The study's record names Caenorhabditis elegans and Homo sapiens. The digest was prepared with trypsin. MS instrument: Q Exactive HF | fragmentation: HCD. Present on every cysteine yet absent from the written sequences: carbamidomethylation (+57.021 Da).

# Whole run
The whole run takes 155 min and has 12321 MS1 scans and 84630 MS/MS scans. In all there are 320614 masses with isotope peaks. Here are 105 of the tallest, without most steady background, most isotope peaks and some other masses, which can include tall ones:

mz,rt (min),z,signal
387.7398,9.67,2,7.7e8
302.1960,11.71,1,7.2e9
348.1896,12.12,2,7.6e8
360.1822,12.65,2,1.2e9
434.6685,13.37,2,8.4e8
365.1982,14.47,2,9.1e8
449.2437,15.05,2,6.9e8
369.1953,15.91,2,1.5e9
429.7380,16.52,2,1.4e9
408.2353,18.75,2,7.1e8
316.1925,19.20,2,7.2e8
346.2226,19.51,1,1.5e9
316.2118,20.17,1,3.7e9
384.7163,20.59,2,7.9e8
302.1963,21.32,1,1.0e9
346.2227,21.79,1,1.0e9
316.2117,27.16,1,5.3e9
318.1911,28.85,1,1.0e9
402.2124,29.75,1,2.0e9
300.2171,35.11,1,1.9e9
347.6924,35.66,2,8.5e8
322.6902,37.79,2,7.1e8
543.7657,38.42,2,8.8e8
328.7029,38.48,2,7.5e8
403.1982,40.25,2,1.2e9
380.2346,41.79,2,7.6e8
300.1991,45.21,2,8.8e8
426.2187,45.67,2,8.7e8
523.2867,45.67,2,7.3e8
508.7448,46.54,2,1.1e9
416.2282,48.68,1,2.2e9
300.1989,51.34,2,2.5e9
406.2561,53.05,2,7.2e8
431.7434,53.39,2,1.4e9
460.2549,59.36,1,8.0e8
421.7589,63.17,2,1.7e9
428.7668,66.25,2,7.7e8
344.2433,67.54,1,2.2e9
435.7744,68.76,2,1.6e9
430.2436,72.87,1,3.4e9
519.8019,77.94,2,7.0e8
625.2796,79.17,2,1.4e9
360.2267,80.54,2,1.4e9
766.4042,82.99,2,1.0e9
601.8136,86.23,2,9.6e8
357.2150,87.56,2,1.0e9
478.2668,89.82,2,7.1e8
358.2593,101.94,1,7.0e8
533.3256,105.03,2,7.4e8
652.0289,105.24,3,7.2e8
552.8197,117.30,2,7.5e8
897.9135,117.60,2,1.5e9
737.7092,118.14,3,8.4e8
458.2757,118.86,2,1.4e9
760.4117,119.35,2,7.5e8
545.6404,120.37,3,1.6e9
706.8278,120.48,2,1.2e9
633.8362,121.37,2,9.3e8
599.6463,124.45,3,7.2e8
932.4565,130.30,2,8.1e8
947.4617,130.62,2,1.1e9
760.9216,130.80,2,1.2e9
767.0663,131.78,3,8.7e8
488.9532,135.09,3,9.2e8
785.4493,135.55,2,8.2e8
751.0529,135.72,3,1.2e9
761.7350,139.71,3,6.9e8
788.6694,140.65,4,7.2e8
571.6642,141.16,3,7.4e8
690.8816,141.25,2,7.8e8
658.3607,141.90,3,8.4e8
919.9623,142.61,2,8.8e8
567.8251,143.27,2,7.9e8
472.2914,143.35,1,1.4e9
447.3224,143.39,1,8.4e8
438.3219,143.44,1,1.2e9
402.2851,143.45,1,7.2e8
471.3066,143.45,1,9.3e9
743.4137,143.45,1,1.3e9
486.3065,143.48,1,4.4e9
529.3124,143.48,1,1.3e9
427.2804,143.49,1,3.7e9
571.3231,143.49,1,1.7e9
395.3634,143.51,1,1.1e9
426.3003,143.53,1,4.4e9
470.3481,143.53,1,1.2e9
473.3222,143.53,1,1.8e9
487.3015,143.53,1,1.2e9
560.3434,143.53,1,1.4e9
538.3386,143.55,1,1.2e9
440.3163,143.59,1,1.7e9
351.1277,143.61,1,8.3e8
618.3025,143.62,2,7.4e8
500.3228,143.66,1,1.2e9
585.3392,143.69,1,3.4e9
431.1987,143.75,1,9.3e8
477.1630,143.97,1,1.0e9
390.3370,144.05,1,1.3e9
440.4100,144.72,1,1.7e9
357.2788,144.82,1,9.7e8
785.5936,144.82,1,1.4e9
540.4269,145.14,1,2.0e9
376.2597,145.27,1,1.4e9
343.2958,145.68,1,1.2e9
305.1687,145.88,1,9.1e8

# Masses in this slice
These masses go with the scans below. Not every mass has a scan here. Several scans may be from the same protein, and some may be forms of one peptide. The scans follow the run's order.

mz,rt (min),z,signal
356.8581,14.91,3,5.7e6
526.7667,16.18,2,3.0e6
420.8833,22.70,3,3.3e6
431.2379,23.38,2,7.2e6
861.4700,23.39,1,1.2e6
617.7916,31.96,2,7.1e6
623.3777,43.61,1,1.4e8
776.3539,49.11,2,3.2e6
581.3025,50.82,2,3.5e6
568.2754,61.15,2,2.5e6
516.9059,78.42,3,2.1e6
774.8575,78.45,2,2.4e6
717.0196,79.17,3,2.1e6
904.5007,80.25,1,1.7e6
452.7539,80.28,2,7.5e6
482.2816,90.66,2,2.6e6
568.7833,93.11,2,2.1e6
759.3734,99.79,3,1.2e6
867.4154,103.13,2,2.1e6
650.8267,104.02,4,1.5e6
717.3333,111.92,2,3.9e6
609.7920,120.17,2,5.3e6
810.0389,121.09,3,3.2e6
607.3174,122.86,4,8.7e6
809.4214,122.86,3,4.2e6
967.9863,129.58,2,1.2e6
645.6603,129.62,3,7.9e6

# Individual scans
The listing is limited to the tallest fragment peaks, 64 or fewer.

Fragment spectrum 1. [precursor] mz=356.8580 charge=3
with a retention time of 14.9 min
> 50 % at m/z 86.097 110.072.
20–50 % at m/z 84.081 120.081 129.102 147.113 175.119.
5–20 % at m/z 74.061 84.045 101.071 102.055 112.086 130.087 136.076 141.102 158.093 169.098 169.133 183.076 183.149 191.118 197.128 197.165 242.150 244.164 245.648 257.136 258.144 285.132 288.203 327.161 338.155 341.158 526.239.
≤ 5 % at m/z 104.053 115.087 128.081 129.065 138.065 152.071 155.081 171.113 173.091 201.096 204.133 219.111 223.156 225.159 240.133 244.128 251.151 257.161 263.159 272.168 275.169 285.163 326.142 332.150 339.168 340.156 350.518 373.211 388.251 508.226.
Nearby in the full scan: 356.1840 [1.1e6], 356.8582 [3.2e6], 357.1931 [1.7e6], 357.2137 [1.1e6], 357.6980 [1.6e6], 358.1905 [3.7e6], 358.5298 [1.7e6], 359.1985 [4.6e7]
What each peak is:
  147.113 y1
  74.061 y1++
  275.169 y2
  388.251 y3
  263.159 y4++
  285.132 b2
  341.158 b6++
  129.102 y1-H2O
  130.087 y1-NH3
  257.161 y2-H2O
  258.144 y2-NH3
  338.155 b3-H2O
  526.239 b5-H2O
  332.150 b6-H2O++
  257.136 a2
  191.118 FA-CO internal
  219.111 FA internal
  242.150 IQ internal
  251.151 HI internal
  326.142 STH internal
  84.045 Imm-Q-NH3
  84.081 Imm-K-NH3
  86.097 Imm-L/I
  101.071 Imm-Q
  110.072 Imm-H
  120.081 Imm-F
Best hit: HFASTHIQK (very strong, 98%)

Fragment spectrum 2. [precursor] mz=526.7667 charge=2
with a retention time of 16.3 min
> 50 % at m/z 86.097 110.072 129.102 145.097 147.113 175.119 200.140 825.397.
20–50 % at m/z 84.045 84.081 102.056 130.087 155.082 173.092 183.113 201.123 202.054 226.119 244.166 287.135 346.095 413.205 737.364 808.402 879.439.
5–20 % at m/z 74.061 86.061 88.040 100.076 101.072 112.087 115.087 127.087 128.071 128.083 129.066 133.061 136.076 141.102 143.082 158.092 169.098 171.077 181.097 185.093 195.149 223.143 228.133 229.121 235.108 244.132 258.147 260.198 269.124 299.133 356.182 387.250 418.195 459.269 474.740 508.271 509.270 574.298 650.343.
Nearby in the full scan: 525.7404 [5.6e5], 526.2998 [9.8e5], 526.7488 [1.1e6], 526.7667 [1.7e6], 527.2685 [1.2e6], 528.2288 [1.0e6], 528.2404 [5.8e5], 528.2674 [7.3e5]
What each peak is:
  175.119 y1
  459.269 y4
  574.298 y5
  356.182 y6++
  825.397 y8
  413.205 y8++
  228.133 b2
  158.092 y1-NH3
  200.140 a2
  86.097 Imm-L/I
  88.040 Imm-D
  110.072 Imm-H
  112.087 Imm-R-NH3
Best hit: NIGGHDVANR (moderate, 80%) / anything else (very weak, 20%)

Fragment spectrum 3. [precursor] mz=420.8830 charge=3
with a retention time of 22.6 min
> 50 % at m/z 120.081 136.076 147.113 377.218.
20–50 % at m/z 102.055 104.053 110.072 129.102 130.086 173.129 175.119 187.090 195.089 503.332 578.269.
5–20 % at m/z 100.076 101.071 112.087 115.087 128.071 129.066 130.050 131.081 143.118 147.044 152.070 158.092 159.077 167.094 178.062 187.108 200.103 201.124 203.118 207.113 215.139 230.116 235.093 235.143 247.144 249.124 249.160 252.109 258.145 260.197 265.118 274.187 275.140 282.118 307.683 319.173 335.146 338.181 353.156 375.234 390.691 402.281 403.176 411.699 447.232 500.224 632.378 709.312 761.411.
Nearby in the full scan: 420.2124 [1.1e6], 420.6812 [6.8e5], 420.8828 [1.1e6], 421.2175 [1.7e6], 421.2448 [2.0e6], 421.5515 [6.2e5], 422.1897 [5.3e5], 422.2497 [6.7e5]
What each peak is:
  147.113 y1
  402.281 y3
  503.332 y4
  632.378 y5
  761.411 y6
  195.089 b2
  282.118 b3
  353.156 b4
  500.224 b5
  129.102 y1-H2O
  130.086 y1-NH3
  307.683 y5-H2O++
  335.146 b4-H2O
  167.094 a2
  102.055 Imm-E
  110.072 Imm-H
  112.087 Imm-R-NH3
  120.081 Imm-F
Best hit: GHSAFEETVRK (very strong, 99%)
Looks chimeric with: MMMQSGR, 2+, precursor 420.68. Ions: y1 175.119, y3 319.173, y4 447.232, y5 578.269, y6 709.312

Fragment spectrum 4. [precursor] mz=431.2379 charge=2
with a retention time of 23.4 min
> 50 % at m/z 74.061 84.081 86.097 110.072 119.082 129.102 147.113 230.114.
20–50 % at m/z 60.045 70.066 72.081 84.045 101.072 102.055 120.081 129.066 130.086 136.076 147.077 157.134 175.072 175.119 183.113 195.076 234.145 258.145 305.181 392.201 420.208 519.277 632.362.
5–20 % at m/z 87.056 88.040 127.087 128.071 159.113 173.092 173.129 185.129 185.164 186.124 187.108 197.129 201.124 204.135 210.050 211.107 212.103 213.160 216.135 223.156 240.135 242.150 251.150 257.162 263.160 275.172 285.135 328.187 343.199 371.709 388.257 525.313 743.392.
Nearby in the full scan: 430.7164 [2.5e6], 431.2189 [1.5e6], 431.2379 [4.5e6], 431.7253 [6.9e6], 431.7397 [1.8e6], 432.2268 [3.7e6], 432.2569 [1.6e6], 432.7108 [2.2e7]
What each peak is:
  147.113 y1
  234.145 y2
  305.181 y3
  420.208 y4
  519.277 y5
  632.362 y6
  230.114 b2
  343.199 b3
  129.102 y1-H2O
  130.086 y1-NH3
  216.135 y2-H2O
  743.392 y7-NH3
  371.709 y7-H2O++
  212.103 b2-H2O
  74.061 a1
  328.187 IVD internal
  60.045 Imm-S
  72.081 Imm-V
  84.045 Imm-Q-NH3
  84.081 Imm-K-NH3
  86.097 Imm-L/I
  88.040 Imm-D
  101.072 Imm-Q
Best hit: TQIVDASK (very strong, 99%)

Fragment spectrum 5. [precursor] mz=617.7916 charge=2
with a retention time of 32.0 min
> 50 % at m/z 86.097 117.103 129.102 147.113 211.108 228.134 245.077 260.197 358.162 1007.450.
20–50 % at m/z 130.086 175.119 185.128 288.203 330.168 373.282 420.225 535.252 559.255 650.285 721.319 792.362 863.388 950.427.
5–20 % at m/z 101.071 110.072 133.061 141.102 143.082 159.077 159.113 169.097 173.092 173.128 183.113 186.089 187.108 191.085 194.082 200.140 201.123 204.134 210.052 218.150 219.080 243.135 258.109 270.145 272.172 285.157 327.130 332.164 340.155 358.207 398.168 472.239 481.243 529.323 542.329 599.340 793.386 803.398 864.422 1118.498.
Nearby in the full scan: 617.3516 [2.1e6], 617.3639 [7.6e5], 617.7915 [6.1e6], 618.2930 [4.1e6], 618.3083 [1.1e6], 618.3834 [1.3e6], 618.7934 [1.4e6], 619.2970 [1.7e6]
What each peak is:
  147.113 y1
  260.197 y2
  420.225 y3
  535.252 y4
  650.285 y5
  721.319 y6
  792.362 y7
  863.388 y8
  950.427 y9
  1007.450 y10
  228.134 b2
  285.157 b3
  129.102 y1-H2O
  130.086 y1-NH3
  1118.498 y11-NH3
  559.255 y11-H2O++
  211.108 b2-NH3
  200.140 a2
  143.082 AA internal
  159.077 SA internal
  186.089 QG internal
  258.109 AAD internal
  86.097 Imm-L/I
  101.071 Imm-Q
Best hit: VQGSAAADDCLK (very strong, 99%)

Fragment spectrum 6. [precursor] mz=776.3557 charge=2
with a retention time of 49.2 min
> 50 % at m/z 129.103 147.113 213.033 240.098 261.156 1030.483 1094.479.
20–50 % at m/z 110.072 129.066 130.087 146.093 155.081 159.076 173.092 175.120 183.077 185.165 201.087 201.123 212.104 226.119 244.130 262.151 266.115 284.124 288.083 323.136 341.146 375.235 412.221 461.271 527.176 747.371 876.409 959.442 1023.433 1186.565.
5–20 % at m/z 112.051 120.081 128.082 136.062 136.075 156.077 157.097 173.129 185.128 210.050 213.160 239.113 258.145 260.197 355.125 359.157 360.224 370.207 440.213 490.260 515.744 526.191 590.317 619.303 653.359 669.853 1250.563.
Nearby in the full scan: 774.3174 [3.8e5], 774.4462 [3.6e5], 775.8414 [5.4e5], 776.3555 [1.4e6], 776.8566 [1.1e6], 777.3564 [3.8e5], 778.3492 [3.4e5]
What each peak is:
  175.120 y1
  262.151 y2
  375.235 y3
  490.260 y4
  619.303 y5
  747.371 y6
  876.409 y7
  1023.433 y8
  1094.479 y9
  1250.563 y11
  201.087 b2
  359.157 b4
  959.442 y8-CH4SO
  1030.483 y9-CH4SO
  1186.565 y11-CH4SO
  183.077 b2-H2O
  284.124 b3-H2O
  341.146 b4-H2O
  440.213 b5-H2O
  173.092 a2
  258.145 TGV internal
Best hit: EATGVAM(ox)EQEDLSR (very strong, 99%)

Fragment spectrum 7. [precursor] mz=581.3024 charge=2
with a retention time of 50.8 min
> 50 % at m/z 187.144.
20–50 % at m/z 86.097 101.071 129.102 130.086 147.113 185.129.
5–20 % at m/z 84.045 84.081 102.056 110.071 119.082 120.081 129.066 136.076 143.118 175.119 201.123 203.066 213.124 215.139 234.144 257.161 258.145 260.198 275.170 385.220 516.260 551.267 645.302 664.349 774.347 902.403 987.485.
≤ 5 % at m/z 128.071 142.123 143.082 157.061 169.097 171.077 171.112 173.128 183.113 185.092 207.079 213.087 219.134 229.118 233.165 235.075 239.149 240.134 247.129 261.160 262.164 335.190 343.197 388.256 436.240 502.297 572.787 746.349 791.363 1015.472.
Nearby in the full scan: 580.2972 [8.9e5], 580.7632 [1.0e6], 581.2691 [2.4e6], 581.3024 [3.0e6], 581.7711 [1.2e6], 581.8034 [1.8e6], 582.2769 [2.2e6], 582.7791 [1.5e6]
What each peak is:
  147.113 y1
  260.198 y2
  388.256 y3
  385.220 b3
  516.260 b4
  645.302 b5
  774.347 b6
  902.403 b7
  129.102 y1-H2O
  130.086 y1-NH3
  987.485 y8-H2O
  746.349 a6
  572.787 precursor-NH3++
  84.045 Imm-E-H2O
  84.081 Imm-K-NH3
  86.097 Imm-L/I
  101.071 Imm-Q
  102.056 Imm-E
Best hit: RLDMEEQLK (very strong, 99%)

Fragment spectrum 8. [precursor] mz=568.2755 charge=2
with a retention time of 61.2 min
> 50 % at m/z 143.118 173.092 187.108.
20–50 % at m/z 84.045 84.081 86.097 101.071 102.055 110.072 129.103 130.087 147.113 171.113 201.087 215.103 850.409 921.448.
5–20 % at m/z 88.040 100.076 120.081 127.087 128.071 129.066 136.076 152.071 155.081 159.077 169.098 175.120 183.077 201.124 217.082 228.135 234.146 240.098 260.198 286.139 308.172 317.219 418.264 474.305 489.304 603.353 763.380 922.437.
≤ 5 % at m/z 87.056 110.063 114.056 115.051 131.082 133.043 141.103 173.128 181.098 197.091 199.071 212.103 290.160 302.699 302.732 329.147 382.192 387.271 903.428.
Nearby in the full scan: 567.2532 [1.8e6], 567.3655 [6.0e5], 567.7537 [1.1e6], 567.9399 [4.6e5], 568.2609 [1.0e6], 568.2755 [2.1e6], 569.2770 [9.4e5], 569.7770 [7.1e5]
What each peak is:
  175.120 y1
  387.271 y3
  474.305 y4
  603.353 y5
  763.380 y6
  382.192 y6++
  850.409 y7
  921.448 y8
  215.103 b2
  286.139 b3
  903.428 y8-H2O
  197.091 b2-H2O
  88.040 a1
  187.108 a2
  84.045 Imm-E-H2O
  86.097 Imm-L/I
  102.055 Imm-E
  133.043 Imm-C(cam)
Best hit: DVASCESLVR (very strong, 99%)

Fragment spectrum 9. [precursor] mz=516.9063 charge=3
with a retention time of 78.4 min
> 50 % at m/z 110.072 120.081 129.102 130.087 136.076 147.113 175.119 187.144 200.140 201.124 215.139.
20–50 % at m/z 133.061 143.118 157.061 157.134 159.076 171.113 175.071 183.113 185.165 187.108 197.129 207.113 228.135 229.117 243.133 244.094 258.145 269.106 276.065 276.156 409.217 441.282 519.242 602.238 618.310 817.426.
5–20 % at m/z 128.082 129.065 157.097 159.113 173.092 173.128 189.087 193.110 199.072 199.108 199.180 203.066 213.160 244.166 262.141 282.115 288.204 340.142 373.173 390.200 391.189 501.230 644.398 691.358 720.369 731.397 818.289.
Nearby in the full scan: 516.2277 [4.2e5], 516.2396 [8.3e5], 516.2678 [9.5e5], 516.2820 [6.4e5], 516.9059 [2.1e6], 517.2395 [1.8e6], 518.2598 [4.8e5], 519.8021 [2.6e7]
What each peak is:
  147.113 y1
  276.156 y2
  390.200 y3
  519.242 y4
  618.310 y5
  731.397 y6
  269.106 b2
  340.142 b3
  602.238 b5
  129.102 y1-H2O
  130.087 y1-NH3
  258.145 y2-H2O
  373.173 y3-NH3
  501.230 y4-H2O
  110.072 Imm-H
  120.081 Imm-F
Best hit: HMAFDSELVENEK (very strong, 99%)

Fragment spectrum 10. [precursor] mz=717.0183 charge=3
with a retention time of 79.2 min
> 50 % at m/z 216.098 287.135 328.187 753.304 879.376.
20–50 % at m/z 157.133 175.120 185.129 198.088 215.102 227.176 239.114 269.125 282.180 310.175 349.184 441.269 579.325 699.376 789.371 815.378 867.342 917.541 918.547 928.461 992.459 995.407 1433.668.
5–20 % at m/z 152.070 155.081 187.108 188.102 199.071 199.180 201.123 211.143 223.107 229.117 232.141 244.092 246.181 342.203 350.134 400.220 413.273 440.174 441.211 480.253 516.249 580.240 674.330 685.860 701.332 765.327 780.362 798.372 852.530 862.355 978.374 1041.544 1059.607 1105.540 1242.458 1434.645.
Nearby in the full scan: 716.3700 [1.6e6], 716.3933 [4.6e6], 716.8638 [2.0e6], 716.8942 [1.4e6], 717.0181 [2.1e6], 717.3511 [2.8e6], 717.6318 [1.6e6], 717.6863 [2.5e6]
What each peak is:
  310.175 y2
  441.211 y3
  1105.540 y9
  1433.668 y13
  239.114 b2
  480.253 b4
  579.325 b5
  798.372 b15++
  516.249 y8-NH3++
  674.330 b13-H2O++
  789.371 b15-H2O++
Best hit: HTIQVHPGSSGYTETLMYK (strong, 90%)

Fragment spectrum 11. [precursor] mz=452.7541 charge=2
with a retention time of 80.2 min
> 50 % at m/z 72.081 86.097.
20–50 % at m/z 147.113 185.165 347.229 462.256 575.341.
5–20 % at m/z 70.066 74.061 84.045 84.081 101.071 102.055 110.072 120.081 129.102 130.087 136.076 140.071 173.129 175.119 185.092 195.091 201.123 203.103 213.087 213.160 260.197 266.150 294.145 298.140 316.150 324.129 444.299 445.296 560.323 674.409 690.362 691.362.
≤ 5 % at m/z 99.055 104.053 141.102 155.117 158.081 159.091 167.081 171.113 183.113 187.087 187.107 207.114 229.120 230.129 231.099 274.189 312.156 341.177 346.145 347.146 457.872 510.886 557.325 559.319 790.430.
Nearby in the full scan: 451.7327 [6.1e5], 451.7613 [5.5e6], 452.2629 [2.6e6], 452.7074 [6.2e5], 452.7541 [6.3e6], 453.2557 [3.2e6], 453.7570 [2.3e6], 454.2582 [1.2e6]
What each peak is:
  147.113 y1
  260.197 y2
  347.229 y3
  462.256 y4
  575.341 y5
  674.409 y6
  231.099 b2
  129.102 y1-H2O
  130.087 y1-NH3
  557.325 y5-H2O
  213.087 b2-H2O
  312.156 b3-H2O
  102.055 a1
  203.103 a2
  173.129 TV-CO internal
  183.113 TV-H2O internal
  185.165 VL-CO internal
  201.123 TV internal
  213.160 VL internal
  229.120 LD internal
  298.140 LDS-H2O internal
  316.150 LDS internal
  72.081 Imm-V
  74.061 Imm-T
  84.045 Imm-E-H2O
  84.081 Imm-K-NH3
  86.097 Imm-L/I
Best hit: ETVLDSLK (very strong, 99%)

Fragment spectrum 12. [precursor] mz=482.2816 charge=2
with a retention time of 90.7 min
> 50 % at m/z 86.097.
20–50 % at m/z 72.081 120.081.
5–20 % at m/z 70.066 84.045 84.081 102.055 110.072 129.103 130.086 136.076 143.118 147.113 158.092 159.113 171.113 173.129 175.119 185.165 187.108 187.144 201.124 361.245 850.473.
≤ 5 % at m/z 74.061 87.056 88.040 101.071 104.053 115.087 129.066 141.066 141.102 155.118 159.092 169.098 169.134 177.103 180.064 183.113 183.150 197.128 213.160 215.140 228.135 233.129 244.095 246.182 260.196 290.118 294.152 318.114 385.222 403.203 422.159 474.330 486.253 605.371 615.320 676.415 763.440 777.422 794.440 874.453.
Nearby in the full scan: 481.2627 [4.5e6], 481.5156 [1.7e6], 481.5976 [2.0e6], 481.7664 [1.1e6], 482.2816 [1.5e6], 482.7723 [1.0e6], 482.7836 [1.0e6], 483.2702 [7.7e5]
What each peak is:
  147.113 y1
  260.196 y2
  361.245 y3
  474.330 y4
  605.371 y5
  676.415 y6
  763.440 y7
  850.473 y8
  201.124 b2
  129.103 y1-H2O
  130.086 y1-NH3
  183.113 b2-H2O
  173.129 a2
  290.118 SAM internal
  403.203 SAML internal
  74.061 Imm-T
  84.081 Imm-K-NH3
  86.097 Imm-L/I
  104.053 Imm-M
Best hit: LSSAMLTLK (very strong, 99%)

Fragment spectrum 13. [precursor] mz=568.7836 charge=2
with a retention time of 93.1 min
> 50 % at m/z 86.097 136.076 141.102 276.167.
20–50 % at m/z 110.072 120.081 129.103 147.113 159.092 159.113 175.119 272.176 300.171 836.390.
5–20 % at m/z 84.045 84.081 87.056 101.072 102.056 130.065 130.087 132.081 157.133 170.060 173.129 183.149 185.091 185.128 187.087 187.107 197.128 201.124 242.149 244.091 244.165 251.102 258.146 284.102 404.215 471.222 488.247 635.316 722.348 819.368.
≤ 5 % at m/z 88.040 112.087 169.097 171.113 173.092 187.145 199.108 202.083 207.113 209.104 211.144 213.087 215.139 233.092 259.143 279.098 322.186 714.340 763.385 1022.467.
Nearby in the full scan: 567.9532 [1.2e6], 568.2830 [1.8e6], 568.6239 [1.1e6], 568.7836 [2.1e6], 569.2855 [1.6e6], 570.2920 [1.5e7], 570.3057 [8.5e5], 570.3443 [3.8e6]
What each peak is:
  175.119 y1
  276.167 y2
  488.247 y4
  635.316 y5
  722.348 y6
  836.390 y7
  1022.467 y8
  300.171 b2
  259.143 y2-NH3
  471.222 y4-NH3
  819.368 y7-NH3
  272.176 a2
  185.091 PD-CO internal
  202.083 NS internal
  213.087 PD internal
  86.097 Imm-L/I
  87.056 Imm-N
  88.040 Imm-D
  112.087 Imm-R-NH3
  120.081 Imm-F
  159.092 Imm-W
Best hit: LWNSFPDTR with an M+1 precursor (very strong, 99%)

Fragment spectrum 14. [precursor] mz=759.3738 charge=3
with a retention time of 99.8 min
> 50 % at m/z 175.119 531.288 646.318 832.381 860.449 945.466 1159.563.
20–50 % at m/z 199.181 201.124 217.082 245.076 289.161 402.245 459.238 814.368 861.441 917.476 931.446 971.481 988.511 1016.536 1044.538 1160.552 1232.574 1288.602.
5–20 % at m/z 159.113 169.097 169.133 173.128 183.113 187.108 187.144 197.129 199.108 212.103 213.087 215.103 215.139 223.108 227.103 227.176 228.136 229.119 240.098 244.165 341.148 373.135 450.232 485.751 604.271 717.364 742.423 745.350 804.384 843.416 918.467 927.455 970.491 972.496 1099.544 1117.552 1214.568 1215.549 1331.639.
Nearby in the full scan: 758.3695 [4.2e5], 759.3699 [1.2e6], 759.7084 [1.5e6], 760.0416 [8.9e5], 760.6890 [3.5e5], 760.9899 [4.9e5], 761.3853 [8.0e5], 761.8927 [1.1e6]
What each peak is:
  175.119 y1
  289.161 y2
  402.245 y3
  531.288 y4
  646.318 y5
  860.449 y7
  988.511 y8
  1117.552 y9
  1232.574 y10
  1331.639 y11
  229.119 b2
  745.350 b7
  832.381 b8
  945.466 b9
  1044.538 b10
  1159.563 b11
  1288.602 b12
  843.416 y7-NH3
  970.491 y8-H2O
  971.481 y8-NH3
  485.751 y8-H2O++
  1099.544 y9-H2O
  1214.568 y10-H2O
  1215.549 y10-NH3
  814.368 b8-H2O
  927.455 b9-H2O
  201.124 a2
  804.384 a8
  917.476 a9
  1016.536 a10
  187.108 VD-CO internal
  187.144 TL-CO internal
  197.129 TL-H2O internal
  215.103 VD internal
  215.139 TL internal
  217.082 DE-CO internal
  228.136 IN internal
  245.076 DE internal
  373.135 DEQ internal
Best hit: LDGTRSDSIVDEQTLDEINR (very strong, 99%)

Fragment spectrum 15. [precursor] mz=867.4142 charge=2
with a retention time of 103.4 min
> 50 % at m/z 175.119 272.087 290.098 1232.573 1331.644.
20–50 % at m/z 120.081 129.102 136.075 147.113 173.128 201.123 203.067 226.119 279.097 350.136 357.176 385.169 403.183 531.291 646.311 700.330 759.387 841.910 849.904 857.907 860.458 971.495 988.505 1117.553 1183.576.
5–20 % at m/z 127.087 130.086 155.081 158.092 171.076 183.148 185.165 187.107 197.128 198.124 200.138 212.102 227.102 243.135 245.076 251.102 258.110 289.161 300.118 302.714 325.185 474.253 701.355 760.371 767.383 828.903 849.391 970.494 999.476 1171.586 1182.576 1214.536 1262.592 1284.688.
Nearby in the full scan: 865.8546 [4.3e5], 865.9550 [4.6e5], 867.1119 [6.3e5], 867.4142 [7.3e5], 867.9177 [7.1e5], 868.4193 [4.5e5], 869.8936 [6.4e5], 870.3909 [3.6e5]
Compared with scan 14, the neutral mass is about 542.29 Da lighter. The peaks in common include that scan's y2, y4, y5, y7, y8, y9, y10 and y11. Moved by the same mass: scan 14's b7 to 203.067 (b2 here), b8 to 290.098 (b3 here), b9 to 403.183 (b4 here).
What each peak is:
  175.119 y1
  289.161 y2
  531.291 y4
  646.311 y5
  759.387 y6
  860.458 y7
  988.505 y8
  1117.553 y9
  1232.573 y10
  1331.644 y11
  203.067 b2
  290.098 b3
  403.183 b4
  158.092 y1-NH3
  970.494 y8-H2O
  971.495 y8-NH3
  272.087 b3-H2O
  385.169 b4-H2O
  173.128 SI-CO internal
  201.123 SI internal
  243.135 EI internal
  245.076 DE internal
  258.110 EQ internal
  357.176 EIN internal
Best hit: SDSIVDEQTLDEINR (very strong, 99%)

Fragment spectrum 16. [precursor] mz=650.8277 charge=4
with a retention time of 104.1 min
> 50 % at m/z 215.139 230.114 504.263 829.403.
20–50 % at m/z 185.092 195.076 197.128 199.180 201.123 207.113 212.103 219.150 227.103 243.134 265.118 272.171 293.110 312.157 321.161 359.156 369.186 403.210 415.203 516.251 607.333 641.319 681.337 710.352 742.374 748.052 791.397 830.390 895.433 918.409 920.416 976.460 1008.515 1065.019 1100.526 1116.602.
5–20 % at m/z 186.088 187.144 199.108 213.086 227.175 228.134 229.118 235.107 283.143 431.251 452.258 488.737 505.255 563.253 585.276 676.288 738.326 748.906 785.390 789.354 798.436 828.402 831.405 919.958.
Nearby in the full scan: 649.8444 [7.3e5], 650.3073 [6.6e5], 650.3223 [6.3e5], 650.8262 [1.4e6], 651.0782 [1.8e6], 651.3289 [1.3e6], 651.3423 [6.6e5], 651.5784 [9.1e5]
What each peak is:
  272.171 y2
  403.210 y3
  504.263 y4
  641.319 y5
  321.161 y5++
  742.374 y6
  829.403 y7
  415.203 y7++
  976.460 y8
  488.737 y8++
  738.326 y13++
  830.390 y15++
  681.337 y18+++
  1065.019 y19++
  710.352 y19+++
  748.052 y20+++
  230.114 b2
  359.156 b3
  312.157 y5-H2O++
  212.103 b2-H2O
  213.086 b2-NH3
  185.092 PS internal
  199.180 LL-CO internal
  201.123 IS internal
  207.113 FS-CO internal
  215.139 EI-CO internal
  227.175 LL internal
  235.107 FS internal
  243.134 EI internal
Best hit: TQEISLLRPSPSGEEFSTHTMPR (very strong, 99%)

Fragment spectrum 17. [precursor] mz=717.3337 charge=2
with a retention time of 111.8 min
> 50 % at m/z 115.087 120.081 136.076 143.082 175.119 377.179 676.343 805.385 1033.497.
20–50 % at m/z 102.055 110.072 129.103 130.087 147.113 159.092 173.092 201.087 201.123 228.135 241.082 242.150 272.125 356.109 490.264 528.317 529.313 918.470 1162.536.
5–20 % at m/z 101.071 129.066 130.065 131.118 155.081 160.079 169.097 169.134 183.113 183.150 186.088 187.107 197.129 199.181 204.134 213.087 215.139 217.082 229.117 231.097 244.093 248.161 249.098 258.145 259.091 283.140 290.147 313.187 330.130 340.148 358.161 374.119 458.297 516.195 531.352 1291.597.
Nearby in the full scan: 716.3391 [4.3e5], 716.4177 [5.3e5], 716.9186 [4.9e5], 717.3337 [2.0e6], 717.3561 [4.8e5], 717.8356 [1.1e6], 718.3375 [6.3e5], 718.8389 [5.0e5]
What each peak is:
  175.119 y1
  290.147 y2
  377.179 y3
  490.264 y4
  676.343 y5
  805.385 y6
  918.470 y7
  1033.497 y8
  1162.536 y9
  143.082 b2
  272.125 b3
  516.195 b5
  115.087 a2
  173.092 AE-CO internal
  183.113 LS-H2O internal
  201.087 AE internal
  201.123 LS internal
  229.117 DL internal
  231.097 EE-CO internal
  241.082 EE-H2O internal
  259.091 EE internal
  330.130 AEE internal
  340.148 EDL-H2O internal
  356.109 EED-H2O internal
  358.161 EDL internal
  374.119 EED internal
  102.055 Imm-E
  159.092 Imm-W
Best hit: AAEEDLEWLSDR (very strong, 99%)

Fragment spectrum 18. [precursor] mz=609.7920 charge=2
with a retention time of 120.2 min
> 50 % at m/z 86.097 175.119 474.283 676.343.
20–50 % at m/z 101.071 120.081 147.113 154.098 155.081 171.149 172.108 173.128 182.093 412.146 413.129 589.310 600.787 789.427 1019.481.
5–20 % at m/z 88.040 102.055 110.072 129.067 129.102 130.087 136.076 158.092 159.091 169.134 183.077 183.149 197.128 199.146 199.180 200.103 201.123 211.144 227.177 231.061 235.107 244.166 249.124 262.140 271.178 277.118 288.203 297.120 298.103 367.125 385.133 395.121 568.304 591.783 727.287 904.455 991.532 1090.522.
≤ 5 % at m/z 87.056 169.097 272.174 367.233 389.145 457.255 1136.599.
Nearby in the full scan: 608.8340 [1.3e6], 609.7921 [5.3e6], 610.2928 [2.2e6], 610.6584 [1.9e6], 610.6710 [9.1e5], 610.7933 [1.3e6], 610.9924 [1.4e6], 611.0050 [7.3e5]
What each peak is:
  175.119 y1
  288.203 y2
  474.283 y3
  589.310 y4
  676.343 y5
  789.427 y6
  904.455 y7
  1019.481 y8
  1090.522 y9
  200.103 b2
  158.092 y1-NH3
  271.178 y2-NH3
  457.255 y3-NH3
  182.093 b2-H2O
  183.077 b2-NH3
  297.120 b3-H2O
  298.103 b3-NH3
  412.146 b4-H2O
  413.129 b4-NH3
  727.287 b7-H2O
  101.071 a1
  172.108 a2
  600.787 precursor-H2O++
  173.128 LS-CO internal
  201.123 LS internal
  231.061 DD internal
  389.145 SDW internal
  86.097 Imm-L/I
  88.040 Imm-D
  159.091 Imm-W
Best hit: QADDLSDWLR (very strong, 99%)

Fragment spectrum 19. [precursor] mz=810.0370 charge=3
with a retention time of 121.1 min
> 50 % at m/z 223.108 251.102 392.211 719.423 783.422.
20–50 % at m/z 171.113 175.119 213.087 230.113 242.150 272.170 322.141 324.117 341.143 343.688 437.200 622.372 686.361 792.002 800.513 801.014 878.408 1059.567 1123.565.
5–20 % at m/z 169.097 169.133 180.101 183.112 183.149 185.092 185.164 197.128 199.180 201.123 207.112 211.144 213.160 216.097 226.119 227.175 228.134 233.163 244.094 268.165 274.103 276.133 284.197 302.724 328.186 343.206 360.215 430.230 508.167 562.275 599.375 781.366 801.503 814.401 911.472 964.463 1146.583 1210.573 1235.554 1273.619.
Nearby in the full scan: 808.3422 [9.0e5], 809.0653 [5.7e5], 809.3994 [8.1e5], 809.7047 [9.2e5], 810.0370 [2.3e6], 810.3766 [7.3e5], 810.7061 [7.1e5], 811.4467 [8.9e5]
What each peak is:
  175.119 y1
  272.170 y2
  343.206 y3
  686.361 y6
  343.688 y6++
  783.422 y7
  392.211 y7++
  911.472 y8
  1123.565 y10
  562.275 y10++
  1210.573 y11
  251.102 b2
  322.141 b3
  360.215 y7-CH4SO++
  1146.583 y11-CH4SO
  223.108 a2
  268.165 VAP internal
  341.143 PDQ internal
  508.167 YNDD internal
Best hit: SYAYNDDLFQSPDQPPM(ox)VAPR with an M+1 precursor (strong, 85%) / SYAYNDDLFQSPDQPP(ox)MVAPR with an M+1 precursor (very weak, 5%)
Localization is not certain.

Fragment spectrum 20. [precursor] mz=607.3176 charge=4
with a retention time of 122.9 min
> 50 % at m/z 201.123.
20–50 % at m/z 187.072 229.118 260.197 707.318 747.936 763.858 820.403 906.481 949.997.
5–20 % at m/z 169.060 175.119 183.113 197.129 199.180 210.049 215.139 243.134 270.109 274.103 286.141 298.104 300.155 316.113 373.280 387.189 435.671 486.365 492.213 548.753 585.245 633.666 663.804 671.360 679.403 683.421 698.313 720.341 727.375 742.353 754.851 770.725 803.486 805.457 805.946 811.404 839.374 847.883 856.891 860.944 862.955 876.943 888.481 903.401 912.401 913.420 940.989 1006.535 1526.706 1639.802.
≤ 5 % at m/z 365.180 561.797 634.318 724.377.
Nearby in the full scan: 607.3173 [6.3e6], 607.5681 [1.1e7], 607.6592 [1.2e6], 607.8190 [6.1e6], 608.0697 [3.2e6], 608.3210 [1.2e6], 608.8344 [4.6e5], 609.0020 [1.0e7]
What each peak is:
  260.197 y2
  373.280 y3
  486.365 y4
  803.486 y7
  679.403 y12++
  747.936 y13++
  805.457 y14++
  862.955 y15++
  906.481 y16++
  949.997 y17++
  633.666 y17+++
  1006.535 y18++
  671.360 y18+++
  229.118 b2
  286.141 b3
  940.989 y17-H2O++
  201.123 a2
  169.060 EG-H2O internal
  187.072 EG internal
  215.139 EL-CO internal
  243.134 EL internal
  298.104 EGE-H2O internal
  300.155 GEL internal
  316.113 EGE internal
  387.189 GELS internal
Best hit: VEGELSSDDHGRDILSTELLIK (very strong, 99%)

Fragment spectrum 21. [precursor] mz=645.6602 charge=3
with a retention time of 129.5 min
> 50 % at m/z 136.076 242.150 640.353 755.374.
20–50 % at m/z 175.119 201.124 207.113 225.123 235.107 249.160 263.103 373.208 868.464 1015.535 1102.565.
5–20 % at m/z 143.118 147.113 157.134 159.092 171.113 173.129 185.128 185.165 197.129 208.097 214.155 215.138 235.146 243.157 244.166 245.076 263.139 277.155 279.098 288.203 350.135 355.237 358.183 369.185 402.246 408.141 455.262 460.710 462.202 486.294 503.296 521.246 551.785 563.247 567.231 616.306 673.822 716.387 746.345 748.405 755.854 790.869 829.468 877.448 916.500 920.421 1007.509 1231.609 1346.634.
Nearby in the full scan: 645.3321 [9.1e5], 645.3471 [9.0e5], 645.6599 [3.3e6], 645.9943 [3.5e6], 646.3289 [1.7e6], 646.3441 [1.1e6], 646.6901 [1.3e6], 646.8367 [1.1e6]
What each peak is:
  175.119 y1
  288.203 y2
  402.246 y3
  503.296 y4
  640.353 y5
  755.374 y6
  868.464 y7
  1015.535 y8
  1102.565 y9
  551.785 y9++
  1231.609 y10
  616.306 y10++
  1346.634 y11
  673.822 y11++
  790.869 y13++
  242.150 b2
  355.237 b3
  369.185 y6-H2O++
  746.345 y12-H2O++
  225.123 b2-NH3
  214.155 a2
  157.134 LA-CO internal
  185.128 LA internal
  207.113 AY-CO internal
  235.107 AY internal
  245.076 DE internal
  279.098 YD internal
  350.135 AYD internal
  408.141 YDE internal
  136.076 Imm-Y
Best hit: LQLAYDESFLDHTNLR (very strong, 99%)
Looks chimeric with: FDISITELPEK, 2+, precursor 646.34. Ions: y1 147.113, b2 263.103, y3 373.208, y4 486.294, y6 716.387, y7 829.468, y8 916.500

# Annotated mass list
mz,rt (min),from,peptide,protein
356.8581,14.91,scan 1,HFASTHIQK,sma-1
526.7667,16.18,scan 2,NIGGHDVANR (uncertain),"sma-1, if the peptide is right"
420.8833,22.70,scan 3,GHSAFEETVRK,sma-1
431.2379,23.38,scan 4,TQIVDASK,sma-1
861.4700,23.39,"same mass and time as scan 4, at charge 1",TQIVDASK,sma-1
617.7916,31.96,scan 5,VQGSAAADDCLK,sma-1
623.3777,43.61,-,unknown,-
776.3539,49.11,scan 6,EATGVAM(ox)EQEDLSR,sma-1
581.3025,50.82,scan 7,RLDMEEQLK,sma-1
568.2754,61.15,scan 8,DVASCESLVR,sma-1
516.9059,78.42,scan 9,HMAFDSELVENEK,sma-1
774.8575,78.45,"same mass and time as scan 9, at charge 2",HMAFDSELVENEK,sma-1
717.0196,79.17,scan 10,HTIQVHPGSSGYTETLMYK,sma-1
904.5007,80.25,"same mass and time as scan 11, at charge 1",ETVLDSLK,sma-1
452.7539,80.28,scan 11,ETVLDSLK,sma-1
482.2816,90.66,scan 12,LSSAMLTLK,sma-1
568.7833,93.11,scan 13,LWNSFPDTR with an M+1 precursor,sma-1
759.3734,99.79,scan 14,LDGTRSDSIVDEQTLDEINR,sma-1
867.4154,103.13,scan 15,SDSIVDEQTLDEINR,sma-1
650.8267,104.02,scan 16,TQEISLLRPSPSGEEFSTHTMPR,sma-1
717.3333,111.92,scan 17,AAEEDLEWLSDR,sma-1
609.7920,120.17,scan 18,QADDLSDWLR,sma-1
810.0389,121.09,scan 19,SYAYNDDLFQSPDQPPM(ox)VAPR with an M+1 precursor (site uncertain),sma-1
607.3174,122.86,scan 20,VEGELSSDDHGRDILSTELLIK,sma-1
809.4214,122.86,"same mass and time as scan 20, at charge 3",VEGELSSDDHGRDILSTELLIK,sma-1
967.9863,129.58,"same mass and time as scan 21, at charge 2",LQLAYDESFLDHTNLR,sma-1
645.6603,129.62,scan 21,LQLAYDESFLDHTNLR,sma-1

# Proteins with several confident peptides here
- Scans 1, 3, 4, 5, 6, 7, 8, 9, 10, 11, 12, 13, 14, 15, 16, 17, 18, 19, 20 and 21: 20 peptides of Spectrin beta chain (sma-1, G5EFW3). These scans cover residues 2449-2468, 2588-2595, 2766-2776, 2851-2866, 2872-2884, 2955-2976, 3004-3015, 3050-3061, 3113-3121, 3126-3134, 3248-3255, 3262-3271, 3380-3393, 3430-3438, 3445-3453, 3501-3510, 3691-3713, 3894-3914 and 4065-4083 of its 4166 residues. Scan 2 may belong here too.